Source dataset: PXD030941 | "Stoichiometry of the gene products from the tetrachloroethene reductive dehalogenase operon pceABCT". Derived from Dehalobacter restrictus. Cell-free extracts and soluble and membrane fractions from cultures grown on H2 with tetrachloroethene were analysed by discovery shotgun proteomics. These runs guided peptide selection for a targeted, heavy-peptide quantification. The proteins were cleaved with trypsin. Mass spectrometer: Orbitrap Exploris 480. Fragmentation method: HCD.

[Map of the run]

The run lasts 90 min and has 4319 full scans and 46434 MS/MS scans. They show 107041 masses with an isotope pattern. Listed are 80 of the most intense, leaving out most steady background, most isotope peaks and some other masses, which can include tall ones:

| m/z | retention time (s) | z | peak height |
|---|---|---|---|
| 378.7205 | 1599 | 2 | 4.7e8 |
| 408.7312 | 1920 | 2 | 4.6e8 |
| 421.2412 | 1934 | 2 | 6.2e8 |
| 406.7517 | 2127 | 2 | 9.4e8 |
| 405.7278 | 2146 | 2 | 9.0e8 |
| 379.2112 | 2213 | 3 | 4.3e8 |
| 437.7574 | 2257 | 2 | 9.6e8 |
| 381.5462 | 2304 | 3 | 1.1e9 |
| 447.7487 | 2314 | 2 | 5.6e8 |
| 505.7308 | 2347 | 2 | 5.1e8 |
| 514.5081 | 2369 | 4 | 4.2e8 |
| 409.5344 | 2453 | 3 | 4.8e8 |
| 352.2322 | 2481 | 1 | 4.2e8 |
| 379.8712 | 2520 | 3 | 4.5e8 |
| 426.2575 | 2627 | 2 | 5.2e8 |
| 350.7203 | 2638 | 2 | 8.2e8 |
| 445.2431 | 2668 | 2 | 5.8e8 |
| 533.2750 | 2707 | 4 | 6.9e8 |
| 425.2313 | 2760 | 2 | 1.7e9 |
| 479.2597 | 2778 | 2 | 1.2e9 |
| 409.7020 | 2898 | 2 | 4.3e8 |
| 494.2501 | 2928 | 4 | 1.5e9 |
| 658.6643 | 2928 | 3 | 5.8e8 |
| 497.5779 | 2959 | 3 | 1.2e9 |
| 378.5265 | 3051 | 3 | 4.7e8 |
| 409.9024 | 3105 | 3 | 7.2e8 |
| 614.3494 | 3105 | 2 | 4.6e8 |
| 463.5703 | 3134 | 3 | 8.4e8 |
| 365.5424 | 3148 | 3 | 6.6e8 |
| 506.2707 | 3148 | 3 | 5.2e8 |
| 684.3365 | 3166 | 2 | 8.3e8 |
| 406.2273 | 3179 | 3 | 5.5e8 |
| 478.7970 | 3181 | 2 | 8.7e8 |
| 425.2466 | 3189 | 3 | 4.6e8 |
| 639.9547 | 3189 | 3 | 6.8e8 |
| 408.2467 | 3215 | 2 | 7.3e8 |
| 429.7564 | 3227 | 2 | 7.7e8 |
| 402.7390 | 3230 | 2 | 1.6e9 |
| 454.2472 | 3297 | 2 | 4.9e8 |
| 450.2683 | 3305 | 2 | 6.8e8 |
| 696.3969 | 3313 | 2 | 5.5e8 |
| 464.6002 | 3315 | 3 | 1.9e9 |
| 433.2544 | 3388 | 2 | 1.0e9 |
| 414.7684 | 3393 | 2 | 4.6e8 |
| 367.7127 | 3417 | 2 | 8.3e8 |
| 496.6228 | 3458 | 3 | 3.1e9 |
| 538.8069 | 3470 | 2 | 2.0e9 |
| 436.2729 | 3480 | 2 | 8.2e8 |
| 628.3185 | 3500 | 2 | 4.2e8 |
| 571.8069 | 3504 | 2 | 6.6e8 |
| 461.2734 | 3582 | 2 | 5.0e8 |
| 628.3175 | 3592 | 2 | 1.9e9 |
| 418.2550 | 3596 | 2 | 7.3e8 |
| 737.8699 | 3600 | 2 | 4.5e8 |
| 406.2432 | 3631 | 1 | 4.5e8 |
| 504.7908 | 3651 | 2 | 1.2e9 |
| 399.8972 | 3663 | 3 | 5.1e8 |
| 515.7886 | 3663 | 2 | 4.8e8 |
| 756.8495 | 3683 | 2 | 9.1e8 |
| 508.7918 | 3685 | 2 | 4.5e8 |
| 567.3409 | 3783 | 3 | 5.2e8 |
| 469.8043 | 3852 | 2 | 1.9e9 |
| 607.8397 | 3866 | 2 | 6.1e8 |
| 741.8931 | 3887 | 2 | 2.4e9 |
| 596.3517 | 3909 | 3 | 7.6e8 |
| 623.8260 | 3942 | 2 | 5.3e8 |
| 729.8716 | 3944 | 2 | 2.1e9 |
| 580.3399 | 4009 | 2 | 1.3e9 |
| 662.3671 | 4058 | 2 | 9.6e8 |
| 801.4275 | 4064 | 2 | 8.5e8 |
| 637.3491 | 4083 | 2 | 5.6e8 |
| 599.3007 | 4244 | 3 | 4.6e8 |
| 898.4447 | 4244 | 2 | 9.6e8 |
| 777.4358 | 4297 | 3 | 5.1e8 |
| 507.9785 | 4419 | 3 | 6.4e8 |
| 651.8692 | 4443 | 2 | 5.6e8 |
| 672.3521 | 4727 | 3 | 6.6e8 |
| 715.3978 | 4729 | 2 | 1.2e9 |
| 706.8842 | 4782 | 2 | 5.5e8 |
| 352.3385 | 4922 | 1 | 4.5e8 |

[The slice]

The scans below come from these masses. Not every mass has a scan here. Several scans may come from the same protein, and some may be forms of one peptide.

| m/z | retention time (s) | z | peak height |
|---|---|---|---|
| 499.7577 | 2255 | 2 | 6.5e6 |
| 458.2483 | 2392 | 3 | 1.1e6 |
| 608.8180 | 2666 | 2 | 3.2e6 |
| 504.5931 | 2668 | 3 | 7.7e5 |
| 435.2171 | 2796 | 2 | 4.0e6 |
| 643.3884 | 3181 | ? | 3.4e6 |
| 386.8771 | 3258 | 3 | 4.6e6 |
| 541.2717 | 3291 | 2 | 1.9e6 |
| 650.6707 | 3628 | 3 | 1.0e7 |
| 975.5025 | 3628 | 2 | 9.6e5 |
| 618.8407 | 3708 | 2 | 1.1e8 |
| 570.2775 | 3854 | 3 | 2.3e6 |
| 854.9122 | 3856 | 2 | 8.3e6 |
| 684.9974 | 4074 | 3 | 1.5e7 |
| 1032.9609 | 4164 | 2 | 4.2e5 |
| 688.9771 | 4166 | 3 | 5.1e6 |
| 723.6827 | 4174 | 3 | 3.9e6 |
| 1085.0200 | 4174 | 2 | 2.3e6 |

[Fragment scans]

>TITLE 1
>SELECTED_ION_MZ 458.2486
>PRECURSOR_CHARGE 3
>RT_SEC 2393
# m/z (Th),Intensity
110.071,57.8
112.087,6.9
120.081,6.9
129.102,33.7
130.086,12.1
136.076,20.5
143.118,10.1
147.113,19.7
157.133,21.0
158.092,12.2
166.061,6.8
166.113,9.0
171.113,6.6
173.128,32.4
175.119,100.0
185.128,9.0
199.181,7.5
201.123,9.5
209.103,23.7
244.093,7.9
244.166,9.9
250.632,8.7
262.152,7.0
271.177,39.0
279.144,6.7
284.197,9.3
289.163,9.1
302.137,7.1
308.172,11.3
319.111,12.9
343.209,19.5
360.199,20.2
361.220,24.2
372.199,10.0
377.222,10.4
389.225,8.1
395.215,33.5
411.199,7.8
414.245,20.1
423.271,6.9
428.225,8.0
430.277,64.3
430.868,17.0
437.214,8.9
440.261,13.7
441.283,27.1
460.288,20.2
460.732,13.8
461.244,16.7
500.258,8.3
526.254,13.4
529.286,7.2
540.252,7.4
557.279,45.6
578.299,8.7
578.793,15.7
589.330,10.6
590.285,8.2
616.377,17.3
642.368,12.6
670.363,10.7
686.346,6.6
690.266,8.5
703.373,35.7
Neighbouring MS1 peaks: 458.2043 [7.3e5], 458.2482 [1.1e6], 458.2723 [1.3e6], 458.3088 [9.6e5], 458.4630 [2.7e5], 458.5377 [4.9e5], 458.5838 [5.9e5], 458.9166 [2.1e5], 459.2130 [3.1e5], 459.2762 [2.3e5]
Explained peaks: y1+ +R at 175.12; y2+ +S at 262.15; y3+ +V at 361.22; y4+ +V at 460.29; y5+ +E at 589.33; y6+ +N at 703.37; b3+ +RSQ at 372.20; b4+ +Q at 500.26; b4++ at 250.63; b5+ +G at 557.28; b5++ at 279.14; b6+ +I at 670.36; y1-NH3+ at 158.09; y3-H2O+ at 343.21; y6-NH3+ at 686.35; b5-NH3+ at 540.25; a5+ at 529.29; a6+ at 642.37; R-NH3 immonium at 112.09
Top candidate: RSQQGINEVVSR
Estimated confidence: 0.99
Other possibilities: none

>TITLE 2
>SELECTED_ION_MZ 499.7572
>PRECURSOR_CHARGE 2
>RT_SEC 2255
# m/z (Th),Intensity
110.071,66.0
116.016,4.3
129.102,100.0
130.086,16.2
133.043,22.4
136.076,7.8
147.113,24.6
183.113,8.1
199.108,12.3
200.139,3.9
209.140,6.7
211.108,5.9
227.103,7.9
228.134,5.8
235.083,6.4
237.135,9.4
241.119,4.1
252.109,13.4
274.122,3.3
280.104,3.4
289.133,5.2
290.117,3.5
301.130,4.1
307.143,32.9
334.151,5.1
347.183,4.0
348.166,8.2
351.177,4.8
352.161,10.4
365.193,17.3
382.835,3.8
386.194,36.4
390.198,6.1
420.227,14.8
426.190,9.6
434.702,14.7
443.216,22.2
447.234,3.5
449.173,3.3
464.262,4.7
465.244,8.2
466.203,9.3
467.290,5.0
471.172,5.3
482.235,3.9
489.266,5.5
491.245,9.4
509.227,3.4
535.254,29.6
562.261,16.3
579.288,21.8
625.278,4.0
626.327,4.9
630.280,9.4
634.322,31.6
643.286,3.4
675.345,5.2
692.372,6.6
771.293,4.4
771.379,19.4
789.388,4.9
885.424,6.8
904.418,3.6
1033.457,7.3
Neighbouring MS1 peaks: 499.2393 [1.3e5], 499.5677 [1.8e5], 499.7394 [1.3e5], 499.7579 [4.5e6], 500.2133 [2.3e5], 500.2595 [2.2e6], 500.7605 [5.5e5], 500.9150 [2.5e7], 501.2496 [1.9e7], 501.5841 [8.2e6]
Explained peaks: y1+ +K at 147.11; y2+ +C[+57.0215] at 307.14; y3+ +I at 420.23; y4+ +D at 535.25; y5+ +V at 634.32; y6+ +H at 771.38; y6++ at 386.19; y7+ +N at 885.42; y7++ at 443.22; b2+ +IN at 228.13; b3+ +H at 365.19; b4+ +V at 464.26; b5+ +D at 579.29; b6+ +I at 692.37; y1-H2O+ at 129.10; y1-NH3+ at 130.09; y2-H2O+ at 289.13; y2-NH3+ at 290.12; y7-NH3++ at 434.70; b2-NH3+ at 211.11; b3-H2O+ at 347.18; b3-NH3+ at 348.17; b4-NH3+ at 447.23; b5-NH3+ at 562.26; b6-NH3+ at 675.35; a2+ at 200.14; p-NH3++ at 491.25; int(HV-CO) at 209.14; int(HV) at 237.14; int(NH) at 252.11; int(IC[+57.0215]) at 274.12; int(NHV) at 351.18; int(HVD) at 352.16; int(HVDI) at 465.24; int(NHVD) at 466.20; H immonium at 110.07; C(cam) immonium at 133.04
Top candidate: INHVDIC[+57.0215]K
Estimated confidence: 0.99
Other possibilities: none

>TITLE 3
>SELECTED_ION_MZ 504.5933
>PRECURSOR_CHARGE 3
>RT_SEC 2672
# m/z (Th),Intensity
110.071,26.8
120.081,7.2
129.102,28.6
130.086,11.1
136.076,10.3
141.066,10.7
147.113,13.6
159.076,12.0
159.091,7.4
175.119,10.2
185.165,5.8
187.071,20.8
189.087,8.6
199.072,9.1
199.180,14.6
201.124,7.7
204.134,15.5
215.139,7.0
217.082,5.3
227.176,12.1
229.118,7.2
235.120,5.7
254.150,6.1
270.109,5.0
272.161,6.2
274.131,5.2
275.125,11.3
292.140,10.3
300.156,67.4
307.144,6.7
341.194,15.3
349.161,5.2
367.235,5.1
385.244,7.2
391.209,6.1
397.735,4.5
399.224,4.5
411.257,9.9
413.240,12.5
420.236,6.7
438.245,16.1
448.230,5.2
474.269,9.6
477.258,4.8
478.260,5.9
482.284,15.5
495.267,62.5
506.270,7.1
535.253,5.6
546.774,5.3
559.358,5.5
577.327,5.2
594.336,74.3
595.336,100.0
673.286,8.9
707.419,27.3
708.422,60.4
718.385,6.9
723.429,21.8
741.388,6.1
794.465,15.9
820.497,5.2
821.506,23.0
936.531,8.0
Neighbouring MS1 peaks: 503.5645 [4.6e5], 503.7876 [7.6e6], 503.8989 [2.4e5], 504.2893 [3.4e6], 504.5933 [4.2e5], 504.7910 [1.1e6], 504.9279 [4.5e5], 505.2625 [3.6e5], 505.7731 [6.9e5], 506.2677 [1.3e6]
Relative to scan 2, the neutral mass is about 513.26 Da heavier. Shared peaks include that scan's y1+, y2+ and y4+. Shifted by that mass: scan 2's b2+ to 741.39 (b6+ here).
Explained peaks: y1+ +K at 147.11; y2+ +C[+57.0215] at 307.14; y4+ +DI at 535.25; b6+ at 741.39; b9++ +HVD at 546.77; y1-H2O+ at 129.10; y1-NH3+ at 130.09; a2+ at 215.14; H immonium at 110.07
Top candidate: EIDRINHVDIC[+57.0215]K
Estimated confidence: 0.80
Other possibilities: none
Probable co-eluting peptide: ADLLVGPHGK (2+), giving b2+ at 187.07; y2+ at 204.13; b3+ at 300.16; y3+ at 341.19; b4+ at 413.24; y4+ at 438.25; y5+ at 495.27; y6+ at 594.34; y7+ at 707.42; y8+ at 820.50

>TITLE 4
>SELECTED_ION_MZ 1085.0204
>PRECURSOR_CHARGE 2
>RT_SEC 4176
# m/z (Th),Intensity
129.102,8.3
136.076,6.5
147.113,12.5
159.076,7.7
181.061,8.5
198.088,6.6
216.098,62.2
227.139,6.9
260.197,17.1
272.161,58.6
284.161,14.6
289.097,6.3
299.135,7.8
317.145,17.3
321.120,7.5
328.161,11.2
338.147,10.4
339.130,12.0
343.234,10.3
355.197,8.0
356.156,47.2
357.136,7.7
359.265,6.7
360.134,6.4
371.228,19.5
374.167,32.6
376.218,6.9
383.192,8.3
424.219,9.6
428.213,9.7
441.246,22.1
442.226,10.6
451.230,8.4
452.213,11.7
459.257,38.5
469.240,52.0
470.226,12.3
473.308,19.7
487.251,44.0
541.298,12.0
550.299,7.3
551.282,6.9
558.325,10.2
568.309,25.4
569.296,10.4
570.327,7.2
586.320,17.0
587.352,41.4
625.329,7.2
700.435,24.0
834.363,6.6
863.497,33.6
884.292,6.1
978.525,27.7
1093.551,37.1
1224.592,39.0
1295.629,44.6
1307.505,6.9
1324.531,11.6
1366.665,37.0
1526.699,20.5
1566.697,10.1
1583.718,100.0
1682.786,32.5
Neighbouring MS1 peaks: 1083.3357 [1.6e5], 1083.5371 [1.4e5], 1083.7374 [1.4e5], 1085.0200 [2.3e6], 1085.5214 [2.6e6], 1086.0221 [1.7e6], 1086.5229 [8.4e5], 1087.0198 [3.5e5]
Explained peaks: y1+ +K at 147.11; y2+ +I at 260.20; y3+ +V at 359.27; y4+ +N at 473.31; y5+ +N at 587.35; y6+ +L at 700.44; y7+ +Y at 863.50; y8+ +D at 978.53; y9+ +D at 1093.55; y10+ +M at 1224.59; y11+ +A at 1295.63; y12+ +A at 1366.67; y13+ +C[+57.0215] at 1526.70; y14+ +G at 1583.72; y15+ +V at 1682.79; b2+ +SQ at 216.10; b3+ +T at 317.15; b4+ +G at 374.17; b5+ +L at 487.25; b6+ +V at 586.32; y1-H2O+ at 129.10; y5-NH3+ at 570.33; y14-NH3+ at 1566.70; b2-H2O+ at 198.09; b3-H2O+ at 299.14; b4-H2O+ at 356.16; b4-NH3+ at 357.14; b5-H2O+ at 469.24; b5-NH3+ at 470.23; b6-H2O+ at 568.31; b6-NH3+ at 569.30; b7-H2O+ at 625.33; a5+ at 459.26; a6+ at 558.33; int(TG) at 159.08; int(TGL) at 272.16; int(GC[+57.0215]A) at 289.10; int(NNV) at 328.16; int(GC[+57.0215]AA) at 360.13; int(TGLV) at 371.23; int(LNNV) at 441.25; Y immonium at 136.08
Top candidate: SQTGLVGC[+57.0215]AAMDDYLNNVIK
Estimated confidence: 0.99
Other possibilities: none

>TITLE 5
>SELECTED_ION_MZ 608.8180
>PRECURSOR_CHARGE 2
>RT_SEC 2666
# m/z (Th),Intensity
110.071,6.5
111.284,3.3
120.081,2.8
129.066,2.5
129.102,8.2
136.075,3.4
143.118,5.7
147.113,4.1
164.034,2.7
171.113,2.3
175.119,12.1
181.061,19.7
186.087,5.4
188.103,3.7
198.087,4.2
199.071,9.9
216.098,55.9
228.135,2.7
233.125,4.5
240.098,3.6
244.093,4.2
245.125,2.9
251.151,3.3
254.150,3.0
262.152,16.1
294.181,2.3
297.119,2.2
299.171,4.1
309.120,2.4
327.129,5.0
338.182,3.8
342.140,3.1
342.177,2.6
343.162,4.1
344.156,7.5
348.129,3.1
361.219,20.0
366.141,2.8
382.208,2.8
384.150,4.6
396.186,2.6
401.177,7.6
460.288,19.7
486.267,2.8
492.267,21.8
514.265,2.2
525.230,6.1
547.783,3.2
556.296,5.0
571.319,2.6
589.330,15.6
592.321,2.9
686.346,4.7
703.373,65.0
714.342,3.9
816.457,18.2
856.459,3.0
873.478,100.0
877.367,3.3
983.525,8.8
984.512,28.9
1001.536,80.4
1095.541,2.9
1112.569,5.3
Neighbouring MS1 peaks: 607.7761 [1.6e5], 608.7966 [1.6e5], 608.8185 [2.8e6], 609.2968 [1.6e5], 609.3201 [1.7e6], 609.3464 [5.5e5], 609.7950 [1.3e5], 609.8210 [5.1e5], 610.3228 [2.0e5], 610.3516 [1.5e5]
Relative to scan 1, the neutral mass is about 156.10 Da lighter. Recurring here: that scan's y1+, y2+, y3+, y4+, y5+ and y6+. Moved by the same mass: that scan's b3+ to 216.10 (b2+ here), b4+ to 344.16 (b3+ here), b5+ to 401.18 (b4+ here), b6+ to 514.27 (b5+ here).
Explained peaks: y1+ +R at 175.12; y2+ +S at 262.15; y3+ +V at 361.22; y4+ +V at 460.29; y5+ +E at 589.33; y6+ +N at 703.37; y7+ +I at 816.46; y8+ +G at 873.48; y9+ +Q at 1001.54; b2+ +SQ at 216.10; b3+ +Q at 344.16; b4+ +G at 401.18; b5+ +I at 514.27; y2-NH3+ at 245.13; y5-H2O+ at 571.32; y6-NH3+ at 686.35; y8-NH3+ at 856.46; y9-H2O+ at 983.53; y9-NH3+ at 984.51; y9-H2O++ at 492.27; y10-NH3+ at 1112.57; y10-H2O++ at 556.30; b2-H2O+ at 198.09; b2-NH3+ at 199.07; b3-NH3+ at 327.13; b4-NH3+ at 384.15; a2+ at 188.10; a5+ at 486.27; int(GI-CO) at 143.12; int(GI) at 171.11; int(QG) at 186.09; int(IN) at 228.14; int(NE) at 244.09; int(QGI) at 299.17; int(NEV) at 343.16
Top candidate: SQQGINEVVSR
Estimated confidence: 0.99
Other possibilities: none

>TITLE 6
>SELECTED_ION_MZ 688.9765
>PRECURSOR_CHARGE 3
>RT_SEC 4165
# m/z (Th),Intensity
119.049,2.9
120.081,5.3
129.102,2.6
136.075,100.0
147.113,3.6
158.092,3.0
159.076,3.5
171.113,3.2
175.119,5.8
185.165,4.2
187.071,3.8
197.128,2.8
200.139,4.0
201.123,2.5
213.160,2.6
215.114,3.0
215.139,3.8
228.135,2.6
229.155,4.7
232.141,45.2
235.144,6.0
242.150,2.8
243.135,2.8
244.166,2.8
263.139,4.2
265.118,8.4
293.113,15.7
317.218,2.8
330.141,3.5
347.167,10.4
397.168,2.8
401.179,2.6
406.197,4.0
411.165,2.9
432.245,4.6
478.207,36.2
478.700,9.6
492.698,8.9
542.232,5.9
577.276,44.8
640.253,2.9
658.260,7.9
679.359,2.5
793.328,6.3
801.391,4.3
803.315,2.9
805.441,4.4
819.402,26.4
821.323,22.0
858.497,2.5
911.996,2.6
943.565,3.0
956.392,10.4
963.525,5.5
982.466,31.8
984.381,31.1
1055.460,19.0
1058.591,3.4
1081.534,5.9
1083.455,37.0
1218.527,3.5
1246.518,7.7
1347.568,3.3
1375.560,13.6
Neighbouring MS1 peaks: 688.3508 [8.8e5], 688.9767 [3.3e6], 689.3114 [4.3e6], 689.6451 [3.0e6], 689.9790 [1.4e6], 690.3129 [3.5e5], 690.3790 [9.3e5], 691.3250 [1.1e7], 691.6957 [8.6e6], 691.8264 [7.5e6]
Explained peaks: y1+ +R at 175.12; y2+ +G at 232.14; y3+ +D at 347.17; y4+ +M at 478.21; y5+ +V at 577.28; y7+ +EL at 819.40; y8+ +Y at 982.47; y9+ +V at 1081.53; b3+ +EDR at 401.18; b5+ +PC[+57.0215] at 658.26; b6+ +Y at 821.32; b6++ at 411.17; b7+ +Y at 984.38; b7++ at 492.70; b8+ +V at 1083.46; b8++ at 542.23; b9+ +Y at 1246.52; b10+ +E at 1375.56; y1-NH3+ at 158.09; y2-NH3+ at 215.11; y3-NH3+ at 330.14; y7-H2O+ at 801.39; b5-H2O+ at 640.25; b6-H2O+ at 803.32; a6+ at 793.33; a7+ at 956.39; a8+ at 1055.46; a9+ at 1218.53; a10+ at 1347.57; int(LV-CO) at 185.17; int(LV) at 213.16; int(EL-CO) at 215.14; int(YV-CO) at 235.14; int(EL) at 243.14; int(YV) at 263.14; int(YE-CO) at 265.12; int(YE) at 293.11; int(YEL) at 406.20; Y immonium at 136.08
Top candidate: EDRPC[+57.0215]YYVYELVMDGR
Estimated confidence: 0.99
Other possibilities: none

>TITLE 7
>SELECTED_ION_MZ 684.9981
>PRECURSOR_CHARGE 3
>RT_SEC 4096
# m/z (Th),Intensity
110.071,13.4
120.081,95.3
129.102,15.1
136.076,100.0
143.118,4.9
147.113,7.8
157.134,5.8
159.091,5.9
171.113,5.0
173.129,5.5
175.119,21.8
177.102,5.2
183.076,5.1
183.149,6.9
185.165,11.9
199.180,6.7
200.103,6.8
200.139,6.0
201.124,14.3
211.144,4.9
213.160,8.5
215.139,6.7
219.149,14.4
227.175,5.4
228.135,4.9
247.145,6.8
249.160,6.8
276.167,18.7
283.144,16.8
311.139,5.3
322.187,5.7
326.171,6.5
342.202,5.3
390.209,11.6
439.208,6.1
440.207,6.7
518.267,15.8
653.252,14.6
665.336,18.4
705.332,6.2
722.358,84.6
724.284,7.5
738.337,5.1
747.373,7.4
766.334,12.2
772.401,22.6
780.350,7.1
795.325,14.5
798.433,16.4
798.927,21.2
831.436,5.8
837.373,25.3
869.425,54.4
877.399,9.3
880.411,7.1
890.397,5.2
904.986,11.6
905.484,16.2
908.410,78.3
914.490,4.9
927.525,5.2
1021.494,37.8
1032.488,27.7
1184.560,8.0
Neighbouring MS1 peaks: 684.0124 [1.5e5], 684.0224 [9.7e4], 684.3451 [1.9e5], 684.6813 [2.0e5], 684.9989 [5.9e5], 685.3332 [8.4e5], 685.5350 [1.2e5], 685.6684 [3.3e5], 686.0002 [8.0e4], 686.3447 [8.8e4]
Explained peaks: y1+ +R at 175.12; y2+ +T at 276.17; y3+ +N at 390.21; y4+ +Q at 518.27; y5+ +F at 665.34; y6+ +G at 722.36; y7+ +F at 869.43; y8+ +Y at 1032.49; b6+ at 653.25; b7+ +L at 766.33; b8+ +A at 837.37; b9+ +A at 908.41; b10+ +I at 1021.49; b11+ +Y at 1184.56; y6-NH3+ at 705.33; b9-H2O+ at 890.40; b16-H2O++ at 880.41; a2+ at 201.12; a7+ at 738.34; int(YF-CO) at 283.14; int(YF) at 311.14; H immonium at 110.07; F immonium at 120.08; Y immonium at 136.08
Top candidate: IDGDHDLAAIYFGFQNTR
Estimated confidence: 0.99
Other possibilities: none

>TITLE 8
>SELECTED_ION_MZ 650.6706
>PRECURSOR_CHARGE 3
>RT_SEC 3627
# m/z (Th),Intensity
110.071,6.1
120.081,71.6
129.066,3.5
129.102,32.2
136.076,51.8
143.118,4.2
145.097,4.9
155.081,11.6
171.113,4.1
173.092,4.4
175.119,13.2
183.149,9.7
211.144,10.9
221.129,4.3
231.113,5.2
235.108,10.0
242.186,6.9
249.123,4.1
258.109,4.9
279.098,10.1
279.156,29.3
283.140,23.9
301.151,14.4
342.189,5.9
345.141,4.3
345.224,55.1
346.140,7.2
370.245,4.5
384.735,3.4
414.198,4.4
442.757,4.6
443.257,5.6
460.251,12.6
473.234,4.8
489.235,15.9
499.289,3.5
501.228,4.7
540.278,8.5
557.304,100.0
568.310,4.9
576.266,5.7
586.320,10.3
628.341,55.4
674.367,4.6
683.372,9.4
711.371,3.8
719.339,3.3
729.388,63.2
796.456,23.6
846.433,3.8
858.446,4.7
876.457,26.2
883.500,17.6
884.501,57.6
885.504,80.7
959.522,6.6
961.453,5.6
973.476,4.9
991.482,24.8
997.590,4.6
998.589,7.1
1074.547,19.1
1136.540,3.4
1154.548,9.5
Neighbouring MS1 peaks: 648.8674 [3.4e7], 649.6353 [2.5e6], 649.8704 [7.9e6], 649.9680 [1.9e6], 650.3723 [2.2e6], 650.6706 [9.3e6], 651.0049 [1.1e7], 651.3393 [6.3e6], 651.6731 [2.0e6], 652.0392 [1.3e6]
Explained peaks: y1+ +R at 175.12; y3+ +GI at 345.22; y4+ +D at 460.25; y5+ +P at 557.30; y5++ at 279.16; y6+ +A at 628.34; y7+ +T at 729.39; y8+ +F at 876.46; y9+ +D at 991.48; y10+ +Y at 1154.55; b2+ +IK at 242.19; b3+ +Q at 370.25; b4+ +E at 499.29; b5+ +S at 586.32; b6+ +P at 683.37; b6++ at 342.19; b7+ +L at 796.46; b8+ +Y at 959.52; b9+ +D at 1074.55; y5-NH3+ at 540.28; y8-H2O+ at 858.45; y9-H2O+ at 973.48; y10-H2O+ at 1136.54; b5-H2O+ at 568.31; int(GI-CO) at 143.12; int(TA-CO) at 145.10; int(TA-H2O) at 155.08; int(GI) at 171.11; int(TA) at 173.09; int(PL-CO) at 183.15; int(PL) at 211.14; int(FT-CO) at 221.13; int(FT-H2O) at 231.11; int(FT) at 249.12; int(QE) at 258.11; int(YD) at 279.10; int(QES) at 345.14; int(KQES) at 473.23; int(PLYD) at 489.24; F immonium at 120.08; Y immonium at 136.08
Top candidate: IKQESPLYDFTAPDGIR
Estimated confidence: 0.99
Other possibilities: none

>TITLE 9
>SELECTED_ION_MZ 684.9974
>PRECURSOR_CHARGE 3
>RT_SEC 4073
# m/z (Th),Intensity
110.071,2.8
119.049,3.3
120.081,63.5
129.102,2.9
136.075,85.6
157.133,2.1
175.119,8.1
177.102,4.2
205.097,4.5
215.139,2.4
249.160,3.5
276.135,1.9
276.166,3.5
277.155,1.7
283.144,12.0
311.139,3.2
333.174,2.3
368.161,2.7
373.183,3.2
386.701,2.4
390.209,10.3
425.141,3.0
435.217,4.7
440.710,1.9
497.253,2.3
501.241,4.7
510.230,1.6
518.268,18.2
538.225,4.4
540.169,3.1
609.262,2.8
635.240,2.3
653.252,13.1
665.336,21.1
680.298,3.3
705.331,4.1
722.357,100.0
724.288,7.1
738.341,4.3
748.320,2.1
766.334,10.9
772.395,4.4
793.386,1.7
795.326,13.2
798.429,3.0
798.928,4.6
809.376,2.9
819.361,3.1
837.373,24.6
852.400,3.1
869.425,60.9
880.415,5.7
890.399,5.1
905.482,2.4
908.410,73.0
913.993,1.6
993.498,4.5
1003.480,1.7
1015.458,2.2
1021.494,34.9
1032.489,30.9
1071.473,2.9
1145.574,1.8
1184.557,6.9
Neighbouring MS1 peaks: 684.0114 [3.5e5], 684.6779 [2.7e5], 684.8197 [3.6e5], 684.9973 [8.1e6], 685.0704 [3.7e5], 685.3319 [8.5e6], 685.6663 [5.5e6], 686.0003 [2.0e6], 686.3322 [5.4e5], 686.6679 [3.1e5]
Same precursor as scan 7 and at about the same time. The peaks in common include that scan's y1+, y2+, y3+, y4+, y5+, y6+, y7+ and y8+.
Explained peaks: y1+ +R at 175.12; y2+ +T at 276.17; y3+ +N at 390.21; y4+ +Q at 518.27; y5+ +F at 665.34; y5++ at 333.17; y6+ +G at 722.36; y7+ +F at 869.43; y7++ at 435.22; y8+ +Y at 1032.49; y9+ +I at 1145.57; b5+ at 538.23; b6+ +D at 653.25; b7+ +L at 766.33; b8+ +A at 837.37; b9+ +A at 908.41; b10+ +I at 1021.49; b11+ +Y at 1184.56; y3-NH3+ at 373.18; y4-NH3+ at 501.24; y6-NH3+ at 705.33; y7-NH3+ at 852.40; y8-NH3+ at 1015.46; b6-H2O+ at 635.24; b7-H2O+ at 748.32; b8-H2O+ at 819.36; b9-H2O+ at 890.40; b10-H2O+ at 1003.48; b16-H2O++ at 880.42; a5+ at 510.23; a7+ at 738.34; a8+ at 809.38; a10+ at 993.50; int(FG-CO) at 177.10; int(FG) at 205.10; int(IY-CO) at 249.16; int(FQ) at 276.14; int(IY) at 277.16; int(YF-CO) at 283.14; int(YF) at 311.14; int(YFG) at 368.16; int(DGDH) at 425.14; H immonium at 110.07; F immonium at 120.08; Y immonium at 136.08
Top candidate: IDGDHDLAAIYFGFQNTR
Estimated confidence: 0.99
Other possibilities: none

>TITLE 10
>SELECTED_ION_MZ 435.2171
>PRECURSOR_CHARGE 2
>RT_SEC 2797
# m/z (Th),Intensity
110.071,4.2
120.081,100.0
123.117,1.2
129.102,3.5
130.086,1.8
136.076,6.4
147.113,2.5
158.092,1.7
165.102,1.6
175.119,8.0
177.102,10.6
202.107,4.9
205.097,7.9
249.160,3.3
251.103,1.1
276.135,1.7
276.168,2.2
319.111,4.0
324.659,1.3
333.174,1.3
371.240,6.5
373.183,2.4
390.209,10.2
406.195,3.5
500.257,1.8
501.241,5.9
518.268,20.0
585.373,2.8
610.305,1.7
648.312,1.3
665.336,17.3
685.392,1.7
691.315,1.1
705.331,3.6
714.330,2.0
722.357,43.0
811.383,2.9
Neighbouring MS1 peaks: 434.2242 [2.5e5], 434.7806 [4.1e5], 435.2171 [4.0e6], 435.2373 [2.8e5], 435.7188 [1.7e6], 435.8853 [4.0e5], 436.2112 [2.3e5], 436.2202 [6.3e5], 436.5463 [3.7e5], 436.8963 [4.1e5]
Compared with scan 9, the neutral mass is about 1183.55 Da lighter. Shared peaks include that scan's y1+, y2+, y3+, y4+, y5+, y5++ and y6+.
Explained peaks: y1+ +R at 175.12; y2+ +T at 276.17; y3+ +N at 390.21; y4+ +Q at 518.27; y5+ +F at 665.34; y5++ at 333.17; y6+ +G at 722.36; b2+ +FG at 205.10; y1-NH3+ at 158.09; y3-NH3+ at 373.18; y4-H2O+ at 500.26; y4-NH3+ at 501.24; y5-NH3+ at 648.31; y5-NH3++ at 324.66; y6-NH3+ at 705.33; a2+ at 177.10; int(FQ) at 276.14; F immonium at 120.08
Top candidate: FGFQNTR
Estimated confidence: 0.99
Other possibilities: none

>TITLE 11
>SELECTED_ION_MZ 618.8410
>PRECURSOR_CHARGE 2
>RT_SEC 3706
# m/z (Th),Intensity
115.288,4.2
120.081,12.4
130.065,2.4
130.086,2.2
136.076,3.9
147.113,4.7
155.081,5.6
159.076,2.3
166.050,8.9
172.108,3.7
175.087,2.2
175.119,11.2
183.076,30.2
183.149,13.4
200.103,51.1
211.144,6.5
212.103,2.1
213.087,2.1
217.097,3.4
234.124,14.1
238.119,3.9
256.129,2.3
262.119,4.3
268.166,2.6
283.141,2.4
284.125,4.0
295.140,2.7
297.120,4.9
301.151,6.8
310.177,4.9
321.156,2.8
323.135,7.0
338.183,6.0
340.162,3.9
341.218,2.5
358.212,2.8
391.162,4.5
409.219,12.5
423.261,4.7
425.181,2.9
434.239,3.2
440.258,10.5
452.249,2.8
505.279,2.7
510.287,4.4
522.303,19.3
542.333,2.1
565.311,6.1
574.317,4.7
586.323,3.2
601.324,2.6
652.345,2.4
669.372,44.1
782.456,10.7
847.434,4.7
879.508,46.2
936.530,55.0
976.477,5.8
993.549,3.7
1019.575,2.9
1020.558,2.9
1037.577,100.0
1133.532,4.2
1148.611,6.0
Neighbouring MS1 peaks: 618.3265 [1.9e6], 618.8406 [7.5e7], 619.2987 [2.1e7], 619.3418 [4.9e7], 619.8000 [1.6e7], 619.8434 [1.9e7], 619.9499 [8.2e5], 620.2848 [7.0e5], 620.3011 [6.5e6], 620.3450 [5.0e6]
Explained peaks: y1+ +R at 175.12; y2+ +Y at 338.18; y3+ +A at 409.22; y4+ +L at 522.30; y5+ +F at 669.37; y6+ +I at 782.46; y7+ +P at 879.51; y7++ at 440.26; y8+ +G at 936.53; y9+ +T at 1037.58; b2+ +AQ at 200.10; b3+ +T at 301.15; y2-NH3+ at 321.16; y4-NH3+ at 505.28; y5-NH3+ at 652.35; y9-H2O+ at 1019.58; y9-NH3+ at 1020.56; y9-H2O++ at 510.29; y10-NH3+ at 1148.61; y10-H2O++ at 574.32; b2-NH3+ at 183.08; b3-H2O+ at 283.14; b3-NH3+ at 284.13; b4-H2O+ at 340.16; a2+ at 172.11; int(GP) at 155.08; int(TG) at 159.08; int(PI-CO) at 183.15; int(PI) at 211.14; int(TGP-H2O) at 238.12; int(TGP) at 256.13; int(GPI) at 268.17; int(PIF) at 358.21; int(PIFLA) at 542.33; F immonium at 120.08; Y immonium at 136.08
Top candidate: AQTGPIFLAYR
Estimated confidence: 0.99
Other possibilities: none

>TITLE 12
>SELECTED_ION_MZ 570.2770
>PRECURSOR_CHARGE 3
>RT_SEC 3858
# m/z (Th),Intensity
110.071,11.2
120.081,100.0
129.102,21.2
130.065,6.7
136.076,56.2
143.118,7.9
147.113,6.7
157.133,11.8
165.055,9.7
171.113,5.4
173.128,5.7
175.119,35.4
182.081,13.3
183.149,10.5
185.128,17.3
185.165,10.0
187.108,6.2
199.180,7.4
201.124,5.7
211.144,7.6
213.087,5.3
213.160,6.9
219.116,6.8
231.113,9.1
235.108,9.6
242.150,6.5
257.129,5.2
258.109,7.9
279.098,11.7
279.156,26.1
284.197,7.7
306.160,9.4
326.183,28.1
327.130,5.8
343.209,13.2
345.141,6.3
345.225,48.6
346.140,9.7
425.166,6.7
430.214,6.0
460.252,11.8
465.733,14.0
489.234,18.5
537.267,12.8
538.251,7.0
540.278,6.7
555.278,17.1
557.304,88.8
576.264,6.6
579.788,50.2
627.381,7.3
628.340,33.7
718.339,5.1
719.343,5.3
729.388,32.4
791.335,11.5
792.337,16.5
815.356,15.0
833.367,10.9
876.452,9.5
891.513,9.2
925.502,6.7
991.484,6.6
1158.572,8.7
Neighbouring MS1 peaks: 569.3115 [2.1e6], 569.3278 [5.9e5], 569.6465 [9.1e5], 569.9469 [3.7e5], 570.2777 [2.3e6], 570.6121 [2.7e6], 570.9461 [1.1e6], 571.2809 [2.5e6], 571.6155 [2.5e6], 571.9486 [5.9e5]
Against scan 8, the neutral mass is about 241.18 Da lighter. Shared peaks include that scan's y3+, y4+, y5+, y5++, y6+, y7+, y8+ and y9+. Shifted by that mass: scan 8's b4+ to 258.11 (b2+ here), b5+ to 345.14 (b3+ here), b7+ to 555.28 (b5+ here), b8+ to 718.34 (b6+ here), b9+ to 833.37 (b7+ here).
Explained peaks: y1+ +R at 175.12; y3+ +GI at 345.23; y4+ +D at 460.25; y5+ +P at 557.30; y5++ at 279.16; y6+ +A at 628.34; y7+ +T at 729.39; y8+ +F at 876.45; y9+ +D at 991.48; b2+ +QE at 258.11; b3+ +S at 345.14; b5+ +PL at 555.28; b6+ +Y at 718.34; b7+ +D at 833.37; y5-NH3+ at 540.28; y6-NH3++ at 306.16; y8-NH3++ at 430.21; b3-H2O+ at 327.13; b4-NH3+ at 425.17; b5-H2O+ at 537.27; b5-NH3+ at 538.25; b7-H2O+ at 815.36; int(GI-CO) at 143.12; int(GI) at 171.11; int(PL-CO) at 183.15; int(PL) at 211.14; int(PD) at 213.09; int(YD) at 279.10; int(PLYD) at 489.23; F immonium at 120.08; Y immonium at 136.08
Top candidate: QESPLYDFTAPDGIR
Estimated confidence: 0.99
Other possibilities: none

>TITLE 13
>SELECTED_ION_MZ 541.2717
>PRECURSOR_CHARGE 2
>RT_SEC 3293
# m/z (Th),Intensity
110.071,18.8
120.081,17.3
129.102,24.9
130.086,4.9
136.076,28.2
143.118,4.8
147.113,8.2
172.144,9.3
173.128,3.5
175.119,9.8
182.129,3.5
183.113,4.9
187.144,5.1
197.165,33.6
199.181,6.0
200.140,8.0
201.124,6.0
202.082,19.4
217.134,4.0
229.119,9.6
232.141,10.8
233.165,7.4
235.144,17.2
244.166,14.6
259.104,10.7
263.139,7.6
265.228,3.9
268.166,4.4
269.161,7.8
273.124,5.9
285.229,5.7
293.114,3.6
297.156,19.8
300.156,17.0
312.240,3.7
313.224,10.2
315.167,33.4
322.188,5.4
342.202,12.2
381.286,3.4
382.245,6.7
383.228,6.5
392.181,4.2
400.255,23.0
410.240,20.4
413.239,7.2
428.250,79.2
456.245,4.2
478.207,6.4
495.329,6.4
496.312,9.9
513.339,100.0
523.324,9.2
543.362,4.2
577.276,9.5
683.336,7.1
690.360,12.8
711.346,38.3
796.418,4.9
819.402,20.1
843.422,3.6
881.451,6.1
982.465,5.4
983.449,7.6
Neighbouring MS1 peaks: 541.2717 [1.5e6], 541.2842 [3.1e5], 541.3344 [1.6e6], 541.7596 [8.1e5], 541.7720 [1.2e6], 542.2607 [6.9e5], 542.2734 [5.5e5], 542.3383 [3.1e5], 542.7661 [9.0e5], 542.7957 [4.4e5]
Relative to scan 6, this peptide measures about 983.38 Da lighter. Recurring here: scan 6's y1+, y2+, y4+, y5+, y7+ and y8+. Shifted by that mass: that scan's b9+ to 263.14 (b2+ here), b10+ to 392.18 (b3+ here).
Explained peaks: y1+ +R at 175.12; y2+ +G at 232.14; y4+ +MD at 478.21; y5+ +V at 577.28; y6+ +L at 690.36; y7+ +E at 819.40; y8+ +Y at 982.47; b2+ +VY at 263.14; b3+ +E at 392.18; a2+ at 235.14; Y immonium at 136.08
Top candidate: VYELVMDGR
Estimated confidence: 0.95
Other possibilities: none

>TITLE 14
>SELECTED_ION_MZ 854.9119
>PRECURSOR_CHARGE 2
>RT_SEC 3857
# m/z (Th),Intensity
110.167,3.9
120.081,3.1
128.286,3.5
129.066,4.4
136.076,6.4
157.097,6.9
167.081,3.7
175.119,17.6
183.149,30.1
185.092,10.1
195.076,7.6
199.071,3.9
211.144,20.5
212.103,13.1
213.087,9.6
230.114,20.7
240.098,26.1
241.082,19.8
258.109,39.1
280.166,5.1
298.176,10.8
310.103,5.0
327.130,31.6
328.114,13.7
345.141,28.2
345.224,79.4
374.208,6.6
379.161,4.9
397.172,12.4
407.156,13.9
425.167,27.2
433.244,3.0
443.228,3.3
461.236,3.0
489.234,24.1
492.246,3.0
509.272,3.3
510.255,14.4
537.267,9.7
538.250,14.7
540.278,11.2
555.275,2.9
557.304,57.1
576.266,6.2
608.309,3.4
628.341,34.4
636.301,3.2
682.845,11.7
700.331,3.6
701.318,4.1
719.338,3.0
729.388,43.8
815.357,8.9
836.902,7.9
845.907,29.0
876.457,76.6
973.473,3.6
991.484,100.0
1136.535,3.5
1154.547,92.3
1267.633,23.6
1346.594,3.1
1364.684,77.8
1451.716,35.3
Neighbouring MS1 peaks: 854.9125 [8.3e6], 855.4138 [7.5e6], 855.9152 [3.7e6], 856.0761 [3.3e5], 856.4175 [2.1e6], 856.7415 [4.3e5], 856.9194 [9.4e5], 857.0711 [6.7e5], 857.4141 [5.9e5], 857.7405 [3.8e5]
Same neutral mass as scan 12, in a different charge state and at about the same time. The peaks in common include that scan's b5+, y1+, y3+, y5+, y6+, y7+, y8+ and y9+.
Explained peaks: y1+ +R at 175.12; y3+ +GI at 345.22; y5+ +PD at 557.30; y6+ +A at 628.34; y7+ +T at 729.39; y8+ +F at 876.46; y9+ +D at 991.48; y10+ +Y at 1154.55; y11+ +L at 1267.63; y12+ +P at 1364.68; y12++ at 682.85; y13+ +S at 1451.72; b2+ +QE at 258.11; b3+ +S at 345.14; b5+ +PL at 555.28; y4-NH3+ at 443.23; y5-NH3+ at 540.28; y9-H2O+ at 973.47; y10-H2O+ at 1136.54; b2-H2O+ at 240.10; b2-NH3+ at 241.08; b3-H2O+ at 327.13; b3-NH3+ at 328.11; b4-NH3+ at 425.17; b5-H2O+ at 537.27; b5-NH3+ at 538.25; b6-H2O+ at 700.33; b6-NH3+ at 701.32; b7-H2O+ at 815.36; b12-H2O+ at 1346.59; a2+ at 230.11; p-H2O++ at 845.91; int(SP-CO) at 157.10; int(SP-H2O) at 167.08; int(PL-CO) at 183.15; int(SP) at 185.09; int(PL) at 211.14; int(PD) at 213.09; int(SPL-H2O) at 280.17; int(SPL) at 298.18; int(PLY) at 374.21; int(SPLY) at 461.24; int(PLYD) at 489.23; int(PLYDF) at 636.30; F immonium at 120.08; Y immonium at 136.08
Top candidate: QESPLYDFTAPDGIR
Estimated confidence: 0.99
Other possibilities: none

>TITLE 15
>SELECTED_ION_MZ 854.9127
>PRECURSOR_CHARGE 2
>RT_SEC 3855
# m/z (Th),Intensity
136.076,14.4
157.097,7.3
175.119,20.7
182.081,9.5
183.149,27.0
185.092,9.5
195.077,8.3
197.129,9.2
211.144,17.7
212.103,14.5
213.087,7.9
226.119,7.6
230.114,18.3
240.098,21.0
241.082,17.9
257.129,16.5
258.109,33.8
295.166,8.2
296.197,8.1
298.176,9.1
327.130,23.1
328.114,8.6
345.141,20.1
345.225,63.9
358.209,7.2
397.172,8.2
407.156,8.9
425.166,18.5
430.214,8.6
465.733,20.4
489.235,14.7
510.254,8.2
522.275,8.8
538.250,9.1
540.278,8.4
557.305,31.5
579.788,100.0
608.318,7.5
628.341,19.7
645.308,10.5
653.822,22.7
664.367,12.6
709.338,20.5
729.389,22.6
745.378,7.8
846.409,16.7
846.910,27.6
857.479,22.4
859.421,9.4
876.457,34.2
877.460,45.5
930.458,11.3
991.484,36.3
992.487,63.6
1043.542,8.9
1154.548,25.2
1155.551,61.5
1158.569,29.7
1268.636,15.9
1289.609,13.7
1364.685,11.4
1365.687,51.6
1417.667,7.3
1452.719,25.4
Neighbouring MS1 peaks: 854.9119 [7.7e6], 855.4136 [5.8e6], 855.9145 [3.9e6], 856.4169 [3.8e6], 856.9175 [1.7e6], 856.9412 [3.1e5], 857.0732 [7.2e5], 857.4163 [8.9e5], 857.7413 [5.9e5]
The same precursor as scan 14 and at about the same time. Recurring here: that scan's y3+, y5+, y6+, y7+, y8+, y9+, y10+ and y12+.
Explained peaks: y1+ +R at 175.12; y3+ +GI at 345.23; y5+ +PD at 557.31; y6+ +A at 628.34; y7+ +T at 729.39; y8+ +F at 876.46; y9+ +D at 991.48; y10+ +Y at 1154.55; y12+ +PL at 1364.69; b2+ +QE at 258.11; b3+ +S at 345.14; y5-NH3+ at 540.28; b2-H2O+ at 240.10; b2-NH3+ at 241.08; b3-H2O+ at 327.13; b3-NH3+ at 328.11; b4-NH3+ at 425.17; b5-NH3+ at 538.25; a2+ at 230.11; int(SPL) at 298.18; int(PLYD) at 489.24; Y immonium at 136.08
Top candidate: QESPLYDFTAPDGIR
Estimated confidence: 0.99
Other possibilities: none

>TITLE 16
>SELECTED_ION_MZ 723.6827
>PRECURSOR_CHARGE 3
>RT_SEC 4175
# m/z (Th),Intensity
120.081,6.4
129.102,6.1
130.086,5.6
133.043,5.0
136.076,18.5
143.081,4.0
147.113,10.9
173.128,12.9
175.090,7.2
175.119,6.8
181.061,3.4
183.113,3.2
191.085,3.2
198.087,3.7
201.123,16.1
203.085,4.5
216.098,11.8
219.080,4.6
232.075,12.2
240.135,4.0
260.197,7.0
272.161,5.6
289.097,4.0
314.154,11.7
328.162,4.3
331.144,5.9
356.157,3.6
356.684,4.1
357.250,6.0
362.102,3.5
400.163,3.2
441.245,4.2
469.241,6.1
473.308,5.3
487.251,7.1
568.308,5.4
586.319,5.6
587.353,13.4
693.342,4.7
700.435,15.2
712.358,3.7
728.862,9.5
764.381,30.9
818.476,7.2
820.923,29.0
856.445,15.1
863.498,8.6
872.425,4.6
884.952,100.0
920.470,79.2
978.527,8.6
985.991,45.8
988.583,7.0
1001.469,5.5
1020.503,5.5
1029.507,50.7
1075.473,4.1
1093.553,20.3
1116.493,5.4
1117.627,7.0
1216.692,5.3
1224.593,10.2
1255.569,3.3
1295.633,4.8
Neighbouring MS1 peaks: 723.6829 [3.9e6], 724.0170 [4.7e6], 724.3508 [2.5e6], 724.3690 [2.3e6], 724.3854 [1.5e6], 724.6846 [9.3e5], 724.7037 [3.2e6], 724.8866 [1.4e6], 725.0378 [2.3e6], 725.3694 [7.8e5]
The same neutral mass as scan 4, in a different charge state and at about the same time. Shared peaks include that scan's y4+, y5+, y6+, y7+, y8+, y9+, y10+ and y11+.
Explained peaks: y1+ +K at 147.11; y2+ +I at 260.20; y4+ +NV at 473.31; y5+ +N at 587.35; y6+ +L at 700.44; y7+ +Y at 863.50; y8+ +D at 978.53; y9+ +D at 1093.55; y10+ +M at 1224.59; y11+ +A at 1295.63; b2+ +SQ at 216.10; b5+ +TGL at 487.25; b6+ +V at 586.32; y1-H2O+ at 129.10; y1-NH3+ at 130.09; b2-H2O+ at 198.09; b4-H2O+ at 356.16; b5-H2O+ at 469.24; b6-H2O+ at 568.31; int(TGL) at 272.16; int(GC[+57.0215]A) at 289.10; int(NNV) at 328.16; int(MDD) at 362.10; int(LNNV) at 441.25; C(cam) immonium at 133.04; Y immonium at 136.08
Top candidate: SQTGLVGC[+57.0215]AAMDDYLNNVIK
Estimated confidence: 0.99
Other possibilities: none
Probable co-eluting peptide: AC[+57.0215]VEGIFSNLPLK (2+), giving b2+ at 232.08; b3+ at 331.14; y3+ at 357.25; y7+ at 818.48; y9+ at 988.58; y10+ at 1117.63; y11+ at 1216.69

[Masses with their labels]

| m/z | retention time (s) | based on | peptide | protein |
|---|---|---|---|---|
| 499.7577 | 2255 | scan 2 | INHVDIC[+57.0215]K | DUF1015 family protein (A0A857DFU2) |
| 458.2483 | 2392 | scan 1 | RSQQGINEVVSR | DUF1015 family protein (A0A857DFU2) |
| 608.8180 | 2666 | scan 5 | SQQGINEVVSR | DUF1015 family protein (A0A857DFU2) |
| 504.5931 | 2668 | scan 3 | EIDRINHVDIC[+57.0215]K (uncertain) | DUF1015 family protein (A0A857DFU2), if the peptide is right |
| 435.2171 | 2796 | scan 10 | FGFQNTR | DUF1015 family protein (A0A857DFU2) |
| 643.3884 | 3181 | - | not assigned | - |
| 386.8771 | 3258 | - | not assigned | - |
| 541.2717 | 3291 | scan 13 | VYELVMDGR | DUF1015 family protein (A0A857DFU2) |
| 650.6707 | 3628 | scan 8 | IKQESPLYDFTAPDGIR | DUF1015 family protein (A0A857DFU2) |
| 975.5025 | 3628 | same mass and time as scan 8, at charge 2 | IKQESPLYDFTAPDGIR | DUF1015 family protein (A0A857DFU2) |
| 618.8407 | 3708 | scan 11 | AQTGPIFLAYR | DUF1015 family protein (A0A857DFU2) |
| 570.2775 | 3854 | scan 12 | QESPLYDFTAPDGIR | DUF1015 family protein (A0A857DFU2) |
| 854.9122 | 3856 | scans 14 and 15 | QESPLYDFTAPDGIR | DUF1015 family protein (A0A857DFU2) |
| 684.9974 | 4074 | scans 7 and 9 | IDGDHDLAAIYFGFQNTR | DUF1015 family protein (A0A857DFU2) |
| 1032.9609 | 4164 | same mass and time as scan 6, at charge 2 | EDRPC[+57.0215]YYVYELVMDGR | DUF1015 family protein (A0A857DFU2) |
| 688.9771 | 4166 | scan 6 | EDRPC[+57.0215]YYVYELVMDGR | DUF1015 family protein (A0A857DFU2) |
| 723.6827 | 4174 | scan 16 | SQTGLVGC[+57.0215]AAMDDYLNNVIK | DUF1015 family protein (A0A857DFU2) |
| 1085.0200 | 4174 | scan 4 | SQTGLVGC[+57.0215]AAMDDYLNNVIK | DUF1015 family protein (A0A857DFU2) |

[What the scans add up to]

- Scans 1, 2, 4, 5, 6, 7, 8, 9, 10, 11, 12, 13, 14, 15 and 16: 11 peptides of DUF1015 family protein (GQ588_01345, A0A857DFU2). These scans cover residues 85-120, 134-180 and 186-203 of its 412 residues. Scan 3 may belong here too.